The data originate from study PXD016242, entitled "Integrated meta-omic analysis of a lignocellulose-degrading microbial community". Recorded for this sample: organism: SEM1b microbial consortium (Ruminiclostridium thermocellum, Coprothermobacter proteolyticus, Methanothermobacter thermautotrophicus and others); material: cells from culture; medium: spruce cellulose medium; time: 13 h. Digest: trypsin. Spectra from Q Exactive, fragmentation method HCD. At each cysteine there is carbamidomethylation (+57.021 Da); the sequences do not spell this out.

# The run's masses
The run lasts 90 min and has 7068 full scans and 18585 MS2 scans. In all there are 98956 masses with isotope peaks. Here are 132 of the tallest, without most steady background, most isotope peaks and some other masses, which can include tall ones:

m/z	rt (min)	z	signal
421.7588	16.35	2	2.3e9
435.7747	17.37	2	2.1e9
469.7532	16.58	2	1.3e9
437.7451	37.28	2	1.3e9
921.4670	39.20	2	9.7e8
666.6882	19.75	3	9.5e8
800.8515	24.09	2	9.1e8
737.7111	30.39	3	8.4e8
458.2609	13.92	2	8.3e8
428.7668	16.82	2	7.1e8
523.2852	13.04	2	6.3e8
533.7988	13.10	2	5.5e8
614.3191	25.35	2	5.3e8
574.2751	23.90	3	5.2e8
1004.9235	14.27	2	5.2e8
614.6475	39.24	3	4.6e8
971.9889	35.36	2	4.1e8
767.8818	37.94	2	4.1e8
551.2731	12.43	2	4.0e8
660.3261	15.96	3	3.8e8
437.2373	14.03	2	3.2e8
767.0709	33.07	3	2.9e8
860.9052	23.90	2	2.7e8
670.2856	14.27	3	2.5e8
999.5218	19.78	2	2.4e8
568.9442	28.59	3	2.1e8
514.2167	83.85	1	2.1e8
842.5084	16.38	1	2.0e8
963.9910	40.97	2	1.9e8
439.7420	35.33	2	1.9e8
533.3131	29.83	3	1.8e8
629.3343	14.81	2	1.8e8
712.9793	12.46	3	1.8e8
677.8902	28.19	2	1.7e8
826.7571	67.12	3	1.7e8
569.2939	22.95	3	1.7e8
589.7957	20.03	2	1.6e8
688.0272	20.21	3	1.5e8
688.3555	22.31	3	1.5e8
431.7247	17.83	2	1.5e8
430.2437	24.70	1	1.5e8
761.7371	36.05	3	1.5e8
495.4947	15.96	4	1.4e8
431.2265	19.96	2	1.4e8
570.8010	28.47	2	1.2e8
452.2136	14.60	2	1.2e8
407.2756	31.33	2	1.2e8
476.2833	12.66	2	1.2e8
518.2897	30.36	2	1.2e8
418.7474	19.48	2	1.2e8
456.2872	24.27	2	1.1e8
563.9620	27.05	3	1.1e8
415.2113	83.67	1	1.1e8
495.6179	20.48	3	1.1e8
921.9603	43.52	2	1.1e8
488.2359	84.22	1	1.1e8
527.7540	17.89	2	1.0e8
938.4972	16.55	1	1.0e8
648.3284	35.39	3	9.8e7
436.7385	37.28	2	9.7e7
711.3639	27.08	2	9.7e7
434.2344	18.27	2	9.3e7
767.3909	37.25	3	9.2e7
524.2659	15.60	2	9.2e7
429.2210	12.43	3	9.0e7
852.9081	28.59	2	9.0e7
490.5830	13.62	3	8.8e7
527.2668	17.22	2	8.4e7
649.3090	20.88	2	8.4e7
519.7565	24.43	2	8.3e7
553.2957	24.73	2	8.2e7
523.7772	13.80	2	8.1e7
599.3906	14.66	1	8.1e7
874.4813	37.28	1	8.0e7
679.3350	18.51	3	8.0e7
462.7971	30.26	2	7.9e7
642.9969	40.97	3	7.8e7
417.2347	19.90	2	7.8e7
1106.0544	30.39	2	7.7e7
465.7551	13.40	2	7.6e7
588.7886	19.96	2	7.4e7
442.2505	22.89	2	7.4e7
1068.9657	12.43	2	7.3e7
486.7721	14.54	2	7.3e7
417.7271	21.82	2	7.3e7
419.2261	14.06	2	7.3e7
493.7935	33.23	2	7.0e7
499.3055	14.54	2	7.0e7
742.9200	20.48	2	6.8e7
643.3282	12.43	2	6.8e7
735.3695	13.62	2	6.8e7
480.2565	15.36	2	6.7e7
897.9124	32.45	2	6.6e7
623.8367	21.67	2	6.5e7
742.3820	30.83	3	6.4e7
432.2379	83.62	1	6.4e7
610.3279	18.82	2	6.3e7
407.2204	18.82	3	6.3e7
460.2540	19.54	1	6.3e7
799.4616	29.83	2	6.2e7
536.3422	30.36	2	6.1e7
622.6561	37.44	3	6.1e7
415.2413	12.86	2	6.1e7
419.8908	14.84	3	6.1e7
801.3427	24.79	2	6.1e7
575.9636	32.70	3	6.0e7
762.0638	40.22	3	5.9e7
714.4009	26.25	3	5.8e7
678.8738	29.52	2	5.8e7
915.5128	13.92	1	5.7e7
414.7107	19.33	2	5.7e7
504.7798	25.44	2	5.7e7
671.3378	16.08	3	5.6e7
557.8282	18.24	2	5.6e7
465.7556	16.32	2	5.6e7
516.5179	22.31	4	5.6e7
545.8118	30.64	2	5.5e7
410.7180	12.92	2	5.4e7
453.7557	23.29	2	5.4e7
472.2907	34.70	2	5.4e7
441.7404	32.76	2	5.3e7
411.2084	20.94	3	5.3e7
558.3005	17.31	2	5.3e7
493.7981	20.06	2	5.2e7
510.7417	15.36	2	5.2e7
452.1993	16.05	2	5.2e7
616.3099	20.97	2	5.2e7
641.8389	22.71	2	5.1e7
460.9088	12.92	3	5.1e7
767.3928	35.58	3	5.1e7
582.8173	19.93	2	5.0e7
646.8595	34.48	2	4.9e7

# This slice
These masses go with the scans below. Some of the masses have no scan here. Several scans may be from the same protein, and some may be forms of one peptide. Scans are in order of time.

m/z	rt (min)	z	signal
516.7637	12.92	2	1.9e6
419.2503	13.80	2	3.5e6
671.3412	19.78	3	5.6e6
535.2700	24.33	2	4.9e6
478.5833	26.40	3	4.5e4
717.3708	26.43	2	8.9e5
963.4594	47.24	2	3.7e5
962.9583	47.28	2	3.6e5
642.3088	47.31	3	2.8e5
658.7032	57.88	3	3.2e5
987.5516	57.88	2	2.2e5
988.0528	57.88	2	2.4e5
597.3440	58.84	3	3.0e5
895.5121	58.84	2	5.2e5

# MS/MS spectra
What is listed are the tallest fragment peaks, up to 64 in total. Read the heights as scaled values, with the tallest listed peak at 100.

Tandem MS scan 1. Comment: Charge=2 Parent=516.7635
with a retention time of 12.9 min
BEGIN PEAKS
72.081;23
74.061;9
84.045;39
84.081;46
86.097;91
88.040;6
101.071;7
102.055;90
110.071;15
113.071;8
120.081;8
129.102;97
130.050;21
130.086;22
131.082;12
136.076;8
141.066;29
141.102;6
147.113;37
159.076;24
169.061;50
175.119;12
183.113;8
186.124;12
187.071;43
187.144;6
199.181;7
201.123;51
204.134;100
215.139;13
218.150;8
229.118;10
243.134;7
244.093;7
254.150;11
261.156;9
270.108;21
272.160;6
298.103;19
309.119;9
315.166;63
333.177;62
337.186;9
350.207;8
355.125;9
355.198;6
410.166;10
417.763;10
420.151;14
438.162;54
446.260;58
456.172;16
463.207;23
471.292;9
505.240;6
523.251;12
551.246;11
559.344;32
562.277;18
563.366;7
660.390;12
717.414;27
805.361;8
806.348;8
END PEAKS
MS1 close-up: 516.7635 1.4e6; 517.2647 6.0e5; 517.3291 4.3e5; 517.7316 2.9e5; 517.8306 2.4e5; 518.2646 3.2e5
First choice: EGEGTIIEGK
Probability: 99%
From: histidine kinase (baeS, B5Y701, Coprothermobacter proteolyticus)
Fragment ions:
  147.113 y1 +K
  204.134 y2 +G
  333.177 y3 +E
  446.260 y4 +I
  559.344 y5 +I
  660.390 y6 +T
  717.414 y7 +G
  187.071 b2 +EG
  129.102 y1-H2O
  130.086 y1-NH3
  186.124 y2-H2O
  315.166 y3-H2O
  350.207 y7-H2O++
  169.061 b2-H2O
  298.103 b3-H2O
  355.125 b4-H2O
  456.172 b5-H2O
  102.055 a1
  159.076 a2
  187.144 int(TI-CO)
  215.139 int(TI)
  243.134 int(IE)
  244.093 int(GEG)
  254.150 int(GTI-H2O)
  272.160 int(GTI)
  74.061 imm(T)
  84.045 imm(E-H2O)
  84.081 imm(K-NH3)
  86.097 imm(L/I)

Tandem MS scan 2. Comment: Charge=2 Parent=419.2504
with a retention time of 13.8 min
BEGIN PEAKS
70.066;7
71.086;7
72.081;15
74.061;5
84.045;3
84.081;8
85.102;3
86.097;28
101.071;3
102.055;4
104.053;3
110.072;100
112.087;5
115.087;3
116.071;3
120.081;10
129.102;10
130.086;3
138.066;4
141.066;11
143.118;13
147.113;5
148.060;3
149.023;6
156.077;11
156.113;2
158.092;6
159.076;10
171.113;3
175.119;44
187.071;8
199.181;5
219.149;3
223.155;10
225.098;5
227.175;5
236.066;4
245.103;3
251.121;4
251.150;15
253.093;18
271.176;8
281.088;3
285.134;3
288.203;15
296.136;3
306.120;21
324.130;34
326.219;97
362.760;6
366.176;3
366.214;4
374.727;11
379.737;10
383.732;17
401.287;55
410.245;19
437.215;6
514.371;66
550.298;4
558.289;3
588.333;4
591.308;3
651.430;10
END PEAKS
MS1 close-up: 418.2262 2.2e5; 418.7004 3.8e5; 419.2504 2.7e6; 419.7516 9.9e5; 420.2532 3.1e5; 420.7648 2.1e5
First choice: ADHLLIR
Probability: 99%
From: histidine kinase (baeS, B5Y701, Coprothermobacter proteolyticus)
Fragment ions:
  175.119 y1 +R
  288.203 y2 +I
  401.287 y3 +L
  514.371 y4 +L
  651.430 y5 +H
  326.219 y5++
  383.732 y6++ +D
  187.071 b2 +AD
  324.130 b3 +H
  437.215 b4 +L
  550.298 b5 +L
  158.092 y1-NH3
  271.176 y2-NH3
  374.727 y6-H2O++
  306.120 b3-H2O
  159.076 a2
  296.136 a3
  410.245 precursor-H2O++
  199.181 int(LL-CO)
  223.155 int(HL-CO)
  225.098 int(DH-CO)
  227.175 int(LL)
  251.150 int(HL)
  253.093 int(DH)
  366.176 int(DHL)
  86.097 imm(L/I)
  110.072 imm(H)
  112.087 imm(R-NH3)

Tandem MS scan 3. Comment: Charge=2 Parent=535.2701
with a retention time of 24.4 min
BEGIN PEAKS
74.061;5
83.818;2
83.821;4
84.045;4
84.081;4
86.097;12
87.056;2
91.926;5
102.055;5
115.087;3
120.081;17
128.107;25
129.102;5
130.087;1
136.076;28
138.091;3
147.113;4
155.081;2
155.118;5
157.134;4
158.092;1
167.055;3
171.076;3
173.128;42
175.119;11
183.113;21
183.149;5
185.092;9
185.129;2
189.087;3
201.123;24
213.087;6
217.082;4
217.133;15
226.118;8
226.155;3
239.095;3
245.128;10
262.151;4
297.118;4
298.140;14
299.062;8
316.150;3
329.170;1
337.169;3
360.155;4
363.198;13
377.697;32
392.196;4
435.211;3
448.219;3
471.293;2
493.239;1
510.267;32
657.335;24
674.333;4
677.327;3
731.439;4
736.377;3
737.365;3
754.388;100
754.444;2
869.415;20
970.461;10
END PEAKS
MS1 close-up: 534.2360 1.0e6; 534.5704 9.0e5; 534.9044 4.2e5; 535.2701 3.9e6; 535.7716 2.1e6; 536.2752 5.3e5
First choice: VTDPFFTSR
Probability: 99%
From: histidine kinase (baeS, B5Y701, Coprothermobacter proteolyticus)
Fragment ions:
  175.119 y1 +R
  262.151 y2 +S
  363.198 y3 +T
  510.267 y4 +F
  657.335 y5 +F
  329.170 y5++
  754.388 y6 +P
  377.697 y6++
  869.415 y7 +D
  435.211 y7++
  970.461 y8 +T
  201.123 b2 +VT
  316.150 b3 +D
  158.092 y1-NH3
  493.239 y4-NH3
  736.377 y6-H2O
  737.365 y6-NH3
  183.113 b2-H2O
  298.140 b3-H2O
  173.128 a2
  171.076 int(TS-H2O)
  185.092 int(DP-CO)
  189.087 int(TS)
  213.087 int(DP)
  217.082 int(TD)
  217.133 int(PF-CO)
  245.128 int(PF)
  360.155 int(DPF)
  392.196 int(PFF)
  74.061 imm(T)
  120.081 imm(F)

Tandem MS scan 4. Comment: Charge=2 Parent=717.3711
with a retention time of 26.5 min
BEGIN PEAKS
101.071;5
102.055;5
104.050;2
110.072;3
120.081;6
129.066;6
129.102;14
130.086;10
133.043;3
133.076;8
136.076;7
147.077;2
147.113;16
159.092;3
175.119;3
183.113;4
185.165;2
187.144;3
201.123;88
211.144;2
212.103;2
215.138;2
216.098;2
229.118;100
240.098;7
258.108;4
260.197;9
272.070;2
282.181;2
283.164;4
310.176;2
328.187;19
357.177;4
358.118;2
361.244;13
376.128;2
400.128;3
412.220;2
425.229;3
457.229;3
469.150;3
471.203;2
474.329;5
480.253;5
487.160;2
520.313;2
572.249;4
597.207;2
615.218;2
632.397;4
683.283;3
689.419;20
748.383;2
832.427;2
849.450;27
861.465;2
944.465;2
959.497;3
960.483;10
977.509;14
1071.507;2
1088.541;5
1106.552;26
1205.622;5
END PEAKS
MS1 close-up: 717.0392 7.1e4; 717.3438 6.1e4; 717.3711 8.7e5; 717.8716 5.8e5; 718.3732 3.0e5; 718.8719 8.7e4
First choice: DLVEQCGGTLTIK
Probability: 99%
From: histidine kinase (baeS, B5Y701, Coprothermobacter proteolyticus)
Fragment ions:
  147.113 y1 +K
  260.197 y2 +I
  361.244 y3 +T
  474.329 y4 +L
  632.397 y6 +GT
  689.419 y7 +G
  849.450 y8 +C
  425.229 y8++
  977.509 y9 +Q
  1106.552 y10 +E
  1205.622 y11 +V
  229.118 b2 +DL
  328.187 b3 +V
  457.229 b4 +E
  129.102 y1-H2O
  130.086 y1-NH3
  832.427 y8-NH3
  959.497 y9-H2O
  960.483 y9-NH3
  480.253 y9-H2O++
  1088.541 y10-H2O
  310.176 b3-H2O
  201.123 a2
  187.144 int(TL-CO)
  215.138 int(TL)
  216.098 int(GGT)
  240.098 int(EQ-H2O)
  258.108 int(EQ)
  357.177 int(VEQ)
  376.128 int(CGGT)
  101.071 imm(Q)
  102.055 imm(E)
  133.043 imm(C(cam))

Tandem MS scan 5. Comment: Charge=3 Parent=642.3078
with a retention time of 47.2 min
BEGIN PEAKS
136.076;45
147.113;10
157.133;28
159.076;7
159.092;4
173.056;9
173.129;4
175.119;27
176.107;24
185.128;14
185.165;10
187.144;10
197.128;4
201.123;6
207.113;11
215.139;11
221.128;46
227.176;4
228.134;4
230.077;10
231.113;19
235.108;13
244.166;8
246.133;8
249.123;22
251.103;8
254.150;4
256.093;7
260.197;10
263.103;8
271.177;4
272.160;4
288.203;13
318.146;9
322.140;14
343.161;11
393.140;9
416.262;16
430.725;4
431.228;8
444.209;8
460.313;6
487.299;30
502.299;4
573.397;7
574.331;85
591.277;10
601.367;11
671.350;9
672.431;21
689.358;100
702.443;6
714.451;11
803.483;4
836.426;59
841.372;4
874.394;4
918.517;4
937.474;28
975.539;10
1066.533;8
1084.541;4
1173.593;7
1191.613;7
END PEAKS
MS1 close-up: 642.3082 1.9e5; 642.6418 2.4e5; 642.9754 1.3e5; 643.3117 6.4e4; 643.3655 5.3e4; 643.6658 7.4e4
First choice: FTLNDYSFTFDSAQIR
Probability: 99%
From: histidine kinase (baeS, B5Y701, Coprothermobacter proteolyticus)
Fragment ions:
  175.119 y1 +R
  288.203 y2 +I
  416.262 y3 +Q
  487.299 y4 +A
  574.331 y5 +S
  689.358 y6 +D
  836.426 y7 +F
  937.474 y8 +T
  1084.541 y9 +F
  249.123 b2 +FT
  591.277 b5 +LND
  841.372 b7 +YS
  271.177 y2-NH3
  671.350 y6-H2O
  1066.533 y9-H2O
  231.113 b2-H2O
  221.128 a2
  159.076 int(SA)
  187.144 int(TL-CO)
  197.128 int(TL-H2O)
  207.113 int(SF-CO)
  215.139 int(TL)
  228.134 int(LN)
  230.077 int(ND)
  235.108 int(SF)
  251.103 int(YS)
  263.103 int(FD)
  343.161 int(LND)
  393.140 int(NDY)
  444.209 int(TLND)
  136.076 imm(Y)

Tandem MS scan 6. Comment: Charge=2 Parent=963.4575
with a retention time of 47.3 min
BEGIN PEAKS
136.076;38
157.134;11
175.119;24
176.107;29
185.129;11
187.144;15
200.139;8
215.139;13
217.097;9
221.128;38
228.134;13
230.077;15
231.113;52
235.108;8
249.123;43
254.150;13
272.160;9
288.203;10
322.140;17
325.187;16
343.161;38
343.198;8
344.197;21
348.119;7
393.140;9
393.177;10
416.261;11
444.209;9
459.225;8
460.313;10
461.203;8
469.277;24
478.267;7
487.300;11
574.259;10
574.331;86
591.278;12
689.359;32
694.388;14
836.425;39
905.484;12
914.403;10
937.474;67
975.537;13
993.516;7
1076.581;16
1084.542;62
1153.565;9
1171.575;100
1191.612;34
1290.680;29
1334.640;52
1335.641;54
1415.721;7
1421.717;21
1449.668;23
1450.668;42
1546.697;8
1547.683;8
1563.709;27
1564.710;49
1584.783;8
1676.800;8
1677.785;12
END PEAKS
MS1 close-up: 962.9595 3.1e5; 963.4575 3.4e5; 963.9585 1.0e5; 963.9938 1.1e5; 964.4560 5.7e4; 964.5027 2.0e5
First choice: FTLNDYSFTFDSAQIR at M+1
Probability: 99%
From: histidine kinase (baeS, B5Y701, Coprothermobacter proteolyticus)
Fragment ions:
  175.119 y1 +R
  288.203 y2 +I
  416.261 y3 +Q
  487.300 y4 +A
  574.331 y5 +S
  689.359 y6 +D
  836.425 y7 +F
  937.474 y8 +T
  1084.542 y9 +F
  1171.575 y10 +S
  1334.640 y11 +Y
  1449.668 y12 +D
  1563.709 y13 +N
  1676.800 y14 +L
  249.123 b2 +FT
  591.278 b5 +LND
  1153.565 y10-H2O
  231.113 b2-H2O
  344.197 b3-H2O
  459.225 b4-NH3
  221.128 a2
  187.144 int(TL-CO)
  200.139 int(LN-CO)
  215.139 int(TL)
  217.097 int(SF-H2O)
  228.134 int(LN)
  230.077 int(ND)
  235.108 int(SF)
  343.161 int(LND)
  393.140 int(NDY)
  444.209 int(TLND)
  136.076 imm(Y)
  1335.641 y11 M+1
  1450.668 y12 M+1
  1564.710 y13 M+1

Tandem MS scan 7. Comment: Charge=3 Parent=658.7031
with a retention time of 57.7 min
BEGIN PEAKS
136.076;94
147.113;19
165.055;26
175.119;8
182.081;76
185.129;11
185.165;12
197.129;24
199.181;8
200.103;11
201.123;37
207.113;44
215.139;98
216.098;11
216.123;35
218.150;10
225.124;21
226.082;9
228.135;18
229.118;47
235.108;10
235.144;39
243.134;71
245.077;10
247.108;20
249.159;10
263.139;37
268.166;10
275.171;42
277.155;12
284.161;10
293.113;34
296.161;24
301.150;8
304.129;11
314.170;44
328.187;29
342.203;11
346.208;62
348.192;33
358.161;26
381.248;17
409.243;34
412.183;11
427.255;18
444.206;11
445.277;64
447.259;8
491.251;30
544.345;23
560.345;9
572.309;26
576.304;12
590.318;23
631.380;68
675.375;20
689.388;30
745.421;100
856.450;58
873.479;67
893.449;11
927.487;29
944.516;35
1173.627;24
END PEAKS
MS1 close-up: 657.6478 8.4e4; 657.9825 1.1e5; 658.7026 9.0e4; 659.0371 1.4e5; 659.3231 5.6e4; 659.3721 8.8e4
First choice: ELALYVLDLAQNSVVAGAK
Probability: 99%
From: histidine kinase (baeS, B5Y701, Coprothermobacter proteolyticus)
Fragment ions:
  147.113 y1 +K
  218.150 y2 +A
  275.171 y3 +G
  346.208 y4 +A
  445.277 y5 +V
  544.345 y6 +V
  631.380 y7 +S
  745.421 y8 +N
  873.479 y9 +Q
  944.516 y10 +A
  243.134 b2 +EL
  314.170 b3 +A
  427.255 b4 +L
  590.318 b5 +Y
  689.388 b6 +V
  201.123 y2-NH3
  856.450 y9-NH3
  927.487 y10-NH3
  225.124 b2-H2O
  296.161 b3-H2O
  409.243 b4-H2O
  572.309 b5-H2O
  215.139 a2
  185.129 int(LA)
  200.103 int(AQ)
  228.135 int(VAG)
  229.118 int(LD)
  235.144 int(YV-CO)
  249.159 int(LY-CO)
  263.139 int(YV)
  277.155 int(LY)
  301.150 int(NSV)
  328.187 int(VLD)
  342.203 int(LDL)
  348.192 int(ALY)
  447.259 int(ALYV)
  491.251 int(YVLD)
  136.076 imm(Y)

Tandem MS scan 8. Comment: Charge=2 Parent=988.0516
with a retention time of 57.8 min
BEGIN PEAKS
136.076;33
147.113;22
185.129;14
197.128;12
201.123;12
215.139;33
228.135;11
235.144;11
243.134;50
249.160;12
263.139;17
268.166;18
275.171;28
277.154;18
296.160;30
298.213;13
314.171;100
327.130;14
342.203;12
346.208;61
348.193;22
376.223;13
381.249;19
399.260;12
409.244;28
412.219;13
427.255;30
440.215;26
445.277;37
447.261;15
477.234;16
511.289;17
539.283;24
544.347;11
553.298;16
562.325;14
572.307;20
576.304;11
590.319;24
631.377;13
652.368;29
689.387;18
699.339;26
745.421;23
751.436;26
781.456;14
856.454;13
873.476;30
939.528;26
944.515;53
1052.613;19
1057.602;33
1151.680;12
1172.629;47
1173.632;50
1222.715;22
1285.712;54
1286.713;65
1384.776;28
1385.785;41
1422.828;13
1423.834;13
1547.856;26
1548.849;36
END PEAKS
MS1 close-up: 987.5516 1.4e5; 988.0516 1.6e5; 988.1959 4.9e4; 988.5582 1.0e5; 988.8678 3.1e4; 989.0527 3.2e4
First choice: ELALYVLDLAQNSVVAGAK at M+1
Probability: 99%
From: histidine kinase (baeS, B5Y701, Coprothermobacter proteolyticus)
Fragment ions:
  147.113 y1 +K
  275.171 y3 +GA
  346.208 y4 +A
  445.277 y5 +V
  544.347 y6 +V
  631.377 y7 +S
  745.421 y8 +N
  873.476 y9 +Q
  944.515 y10 +A
  1057.602 y11 +L
  1172.629 y12 +D
  1285.712 y13 +L
  1384.776 y14 +V
  1547.856 y15 +Y
  243.134 b2 +EL
  314.171 b3 +A
  427.255 b4 +L
  590.319 b5 +Y
  689.387 b6 +V
  201.123 y2-NH3
  856.454 y9-NH3
  296.160 b3-H2O
  409.244 b4-H2O
  572.307 b5-H2O
  215.139 a2
  399.260 a4
  562.325 a5
  185.129 int(LA)
  228.135 int(VAG)
  235.144 int(YV-CO)
  249.160 int(LY-CO)
  263.139 int(YV)
  277.154 int(LY)
  298.213 int(LAL)
  342.203 int(LDL)
  348.193 int(ALY)
  376.223 int(LYV)
  447.261 int(ALYV)
  136.076 imm(Y)
  1173.632 y12 M+1
  1286.713 y13 M+1
  1385.785 y14 M+1
  1548.849 y15 M+1

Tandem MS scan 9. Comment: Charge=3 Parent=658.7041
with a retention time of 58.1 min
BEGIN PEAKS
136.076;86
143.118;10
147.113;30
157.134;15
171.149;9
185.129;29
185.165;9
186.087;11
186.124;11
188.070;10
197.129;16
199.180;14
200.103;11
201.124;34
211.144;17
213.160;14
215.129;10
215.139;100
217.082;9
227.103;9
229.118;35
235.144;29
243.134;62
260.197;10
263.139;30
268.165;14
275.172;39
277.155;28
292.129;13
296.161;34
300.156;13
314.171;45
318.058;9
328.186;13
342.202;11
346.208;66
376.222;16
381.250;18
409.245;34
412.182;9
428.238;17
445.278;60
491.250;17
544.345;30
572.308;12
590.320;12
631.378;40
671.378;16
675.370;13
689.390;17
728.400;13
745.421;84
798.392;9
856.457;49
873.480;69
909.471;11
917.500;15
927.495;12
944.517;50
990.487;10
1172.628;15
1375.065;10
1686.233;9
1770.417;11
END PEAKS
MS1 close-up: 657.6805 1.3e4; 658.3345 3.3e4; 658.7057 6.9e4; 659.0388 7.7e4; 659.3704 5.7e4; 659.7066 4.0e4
Same precursor as scan 7 and at about the same time. Recurring here: that scan's y3, y4, y5, y6, y7, y8, y9 and y10.
First choice: ELALYVLDLAQNSVVAGAK
Probability: 99%
From: histidine kinase (baeS, B5Y701, Coprothermobacter proteolyticus)
Fragment ions:
  147.113 y1 +K
  275.172 y3 +GA
  346.208 y4 +A
  445.278 y5 +V
  544.345 y6 +V
  631.378 y7 +S
  745.421 y8 +N
  873.480 y9 +Q
  944.517 y10 +A
  1172.628 y12 +DL
  243.134 b2 +EL
  314.171 b3 +A
  590.320 b5 +LY
  689.390 b6 +V
  917.500 b8 +LD
  201.124 y2-NH3
  728.400 y8-NH3
  856.457 y9-NH3
  428.238 y9-H2O++
  927.495 y10-NH3
  296.161 b3-H2O
  409.245 b4-H2O
  572.308 b5-H2O
  671.378 b6-H2O
  215.139 a2
  157.134 int(LA-CO)
  185.129 int(LA)
  185.165 int(VL-CO)
  200.103 int(AQ)
  213.160 int(VL)
  229.118 int(LD)
  235.144 int(YV-CO)
  263.139 int(YV)
  277.155 int(LY)
  300.156 int(DLA)
  328.186 int(VLD)
  342.202 int(LDL)
  376.222 int(LYV)
  491.250 int(YVLD)
  136.076 imm(Y)

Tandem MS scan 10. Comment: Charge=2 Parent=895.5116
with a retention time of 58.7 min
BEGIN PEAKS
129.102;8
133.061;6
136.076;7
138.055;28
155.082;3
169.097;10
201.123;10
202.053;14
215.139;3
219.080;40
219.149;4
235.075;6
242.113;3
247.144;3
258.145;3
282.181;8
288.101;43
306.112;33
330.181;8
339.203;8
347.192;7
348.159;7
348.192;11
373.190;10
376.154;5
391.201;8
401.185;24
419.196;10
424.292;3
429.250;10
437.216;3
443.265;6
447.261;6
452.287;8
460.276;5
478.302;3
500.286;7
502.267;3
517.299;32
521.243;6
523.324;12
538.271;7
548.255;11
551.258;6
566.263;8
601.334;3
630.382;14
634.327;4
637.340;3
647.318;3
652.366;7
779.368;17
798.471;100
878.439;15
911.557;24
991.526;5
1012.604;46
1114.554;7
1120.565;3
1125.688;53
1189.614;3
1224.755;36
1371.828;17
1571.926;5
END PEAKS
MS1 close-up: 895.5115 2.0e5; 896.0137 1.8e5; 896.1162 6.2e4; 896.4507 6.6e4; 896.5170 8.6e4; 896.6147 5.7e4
First choice: AM[Oxidation]SLFVLTLPAIGLAEK
Probability: 99%
From: Mn-containing catalase (COPRO5265_1356, B5Y5X8, Coprothermobacter proteolyticus)
Fragment ions:
  347.192 y3 +AEK
  460.276 y4 +L
  517.299 y5 +G
  630.382 y6 +I
  798.471 y8 +PA
  911.557 y9 +L
  1012.604 y10 +T
  1125.688 y11 +L
  1224.755 y12 +V
  1371.828 y13 +F
  219.080 b2 +AM[Oxidation]
  306.112 b3 +S
  419.196 b4 +L
  566.263 b5 +F
  129.102 y1-H2O
  258.145 y2-H2O
  155.082 b2-CH4SO
  242.113 b3-CH4SO
  288.101 b3-H2O
  401.185 b4-H2O
  502.267 b5-CH4SO
  548.255 b5-H2O
  601.334 b6-CH4SO
  647.318 b6-H2O
  391.201 a4
  538.271 a5
  169.097 int(PA)
  201.123 int(SL)
  215.139 int(LT)
  219.149 int(FV-CO)
  235.075 int(M[Oxidation]S)
  247.144 int(FV)
  282.181 int(LPA)
  330.181 int(SLF-H2O)
  339.203 int(PAIG)
  348.159 int(M[Oxidation]SL)
  348.192 int(SLF)
  447.261 int(SLFV)
  452.287 int(PAIGL)
  523.324 int(PAIGLA)

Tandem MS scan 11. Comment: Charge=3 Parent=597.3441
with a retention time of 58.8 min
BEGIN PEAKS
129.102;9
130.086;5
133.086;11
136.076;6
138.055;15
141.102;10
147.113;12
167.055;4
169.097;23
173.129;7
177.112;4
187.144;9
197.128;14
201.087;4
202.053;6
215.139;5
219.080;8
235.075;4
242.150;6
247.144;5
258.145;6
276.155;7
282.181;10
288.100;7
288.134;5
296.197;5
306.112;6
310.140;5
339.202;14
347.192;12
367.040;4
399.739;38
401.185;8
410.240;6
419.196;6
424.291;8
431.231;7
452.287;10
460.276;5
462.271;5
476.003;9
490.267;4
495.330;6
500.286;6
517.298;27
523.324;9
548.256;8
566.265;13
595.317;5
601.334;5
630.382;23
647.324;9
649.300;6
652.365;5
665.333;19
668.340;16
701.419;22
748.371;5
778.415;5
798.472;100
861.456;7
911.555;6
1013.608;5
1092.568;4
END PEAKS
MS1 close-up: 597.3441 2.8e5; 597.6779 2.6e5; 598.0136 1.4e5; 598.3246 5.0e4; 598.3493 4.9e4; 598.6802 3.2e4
Same neutral mass as scan 10, at another charge and at about the same time. The peaks in common include scan 10's b4, b5, y3, y4, y5, y6, y8 and y9.
First choice: AM[Oxidation]SLFVLTLPAIGLAEK
Probability: 99%
From: Mn-containing catalase (COPRO5265_1356, B5Y5X8, Coprothermobacter proteolyticus)
Fragment ions:
  147.113 y1 +K
  276.155 y2 +E
  347.192 y3 +A
  460.276 y4 +L
  517.298 y5 +G
  630.382 y6 +I
  701.419 y7 +A
  798.472 y8 +P
  399.739 y8++
  911.555 y9 +L
  219.080 b2 +AM[Oxidation]
  306.112 b3 +S
  419.196 b4 +L
  566.265 b5 +F
  665.333 b6 +V
  778.415 b7 +L
  129.102 y1-H2O
  130.086 y1-NH3
  258.145 y2-H2O
  288.100 b3-H2O
  401.185 b4-H2O
  548.256 b5-H2O
  601.334 b6-CH4SO
  647.324 b6-H2O
  861.456 b8-H2O
  141.102 int(PA-CO)
  169.097 int(PA)
  187.144 int(LT-CO)
  197.128 int(LT-H2O)
  201.087 int(AE)
  215.139 int(LT)
  235.075 int(M[Oxidation]S)
  242.150 int(AIG)
  247.144 int(FV)
  282.181 int(LPA)
  339.202 int(PAIG)
  452.287 int(PAIGL)
  523.324 int(PAIGLA)

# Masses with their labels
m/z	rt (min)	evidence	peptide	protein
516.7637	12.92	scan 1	EGEGTIIEGK	baeS
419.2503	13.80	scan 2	ADHLLIR	baeS
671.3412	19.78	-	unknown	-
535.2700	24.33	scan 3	VTDPFFTSR	baeS
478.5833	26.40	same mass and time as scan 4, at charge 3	DLVEQCGGTLTIK	baeS
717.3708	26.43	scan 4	DLVEQCGGTLTIK	baeS
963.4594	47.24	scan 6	FTLNDYSFTFDSAQIR at M+1	baeS
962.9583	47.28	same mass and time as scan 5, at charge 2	FTLNDYSFTFDSAQIR	baeS
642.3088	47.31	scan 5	FTLNDYSFTFDSAQIR	baeS
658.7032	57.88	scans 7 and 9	ELALYVLDLAQNSVVAGAK	baeS
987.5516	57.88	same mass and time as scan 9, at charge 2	ELALYVLDLAQNSVVAGAK	baeS
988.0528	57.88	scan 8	ELALYVLDLAQNSVVAGAK at M+1	baeS
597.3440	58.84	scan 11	AM[Oxidation]SLFVLTLPAIGLAEK	Mn-containing catalase (B5Y5X8)
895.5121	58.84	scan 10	AM[Oxidation]SLFVLTLPAIGLAEK	Mn-containing catalase (B5Y5X8)

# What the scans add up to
- Scans 1, 2, 3, 4, 5, 6, 7, 8 and 9: 6 peptides of histidine kinase (baeS, B5Y701, Coprothermobacter proteolyticus). These scans cover residues 3-21, 33-39, 55-63, 77-89, 92-101 and 135-150 of its 197 residues.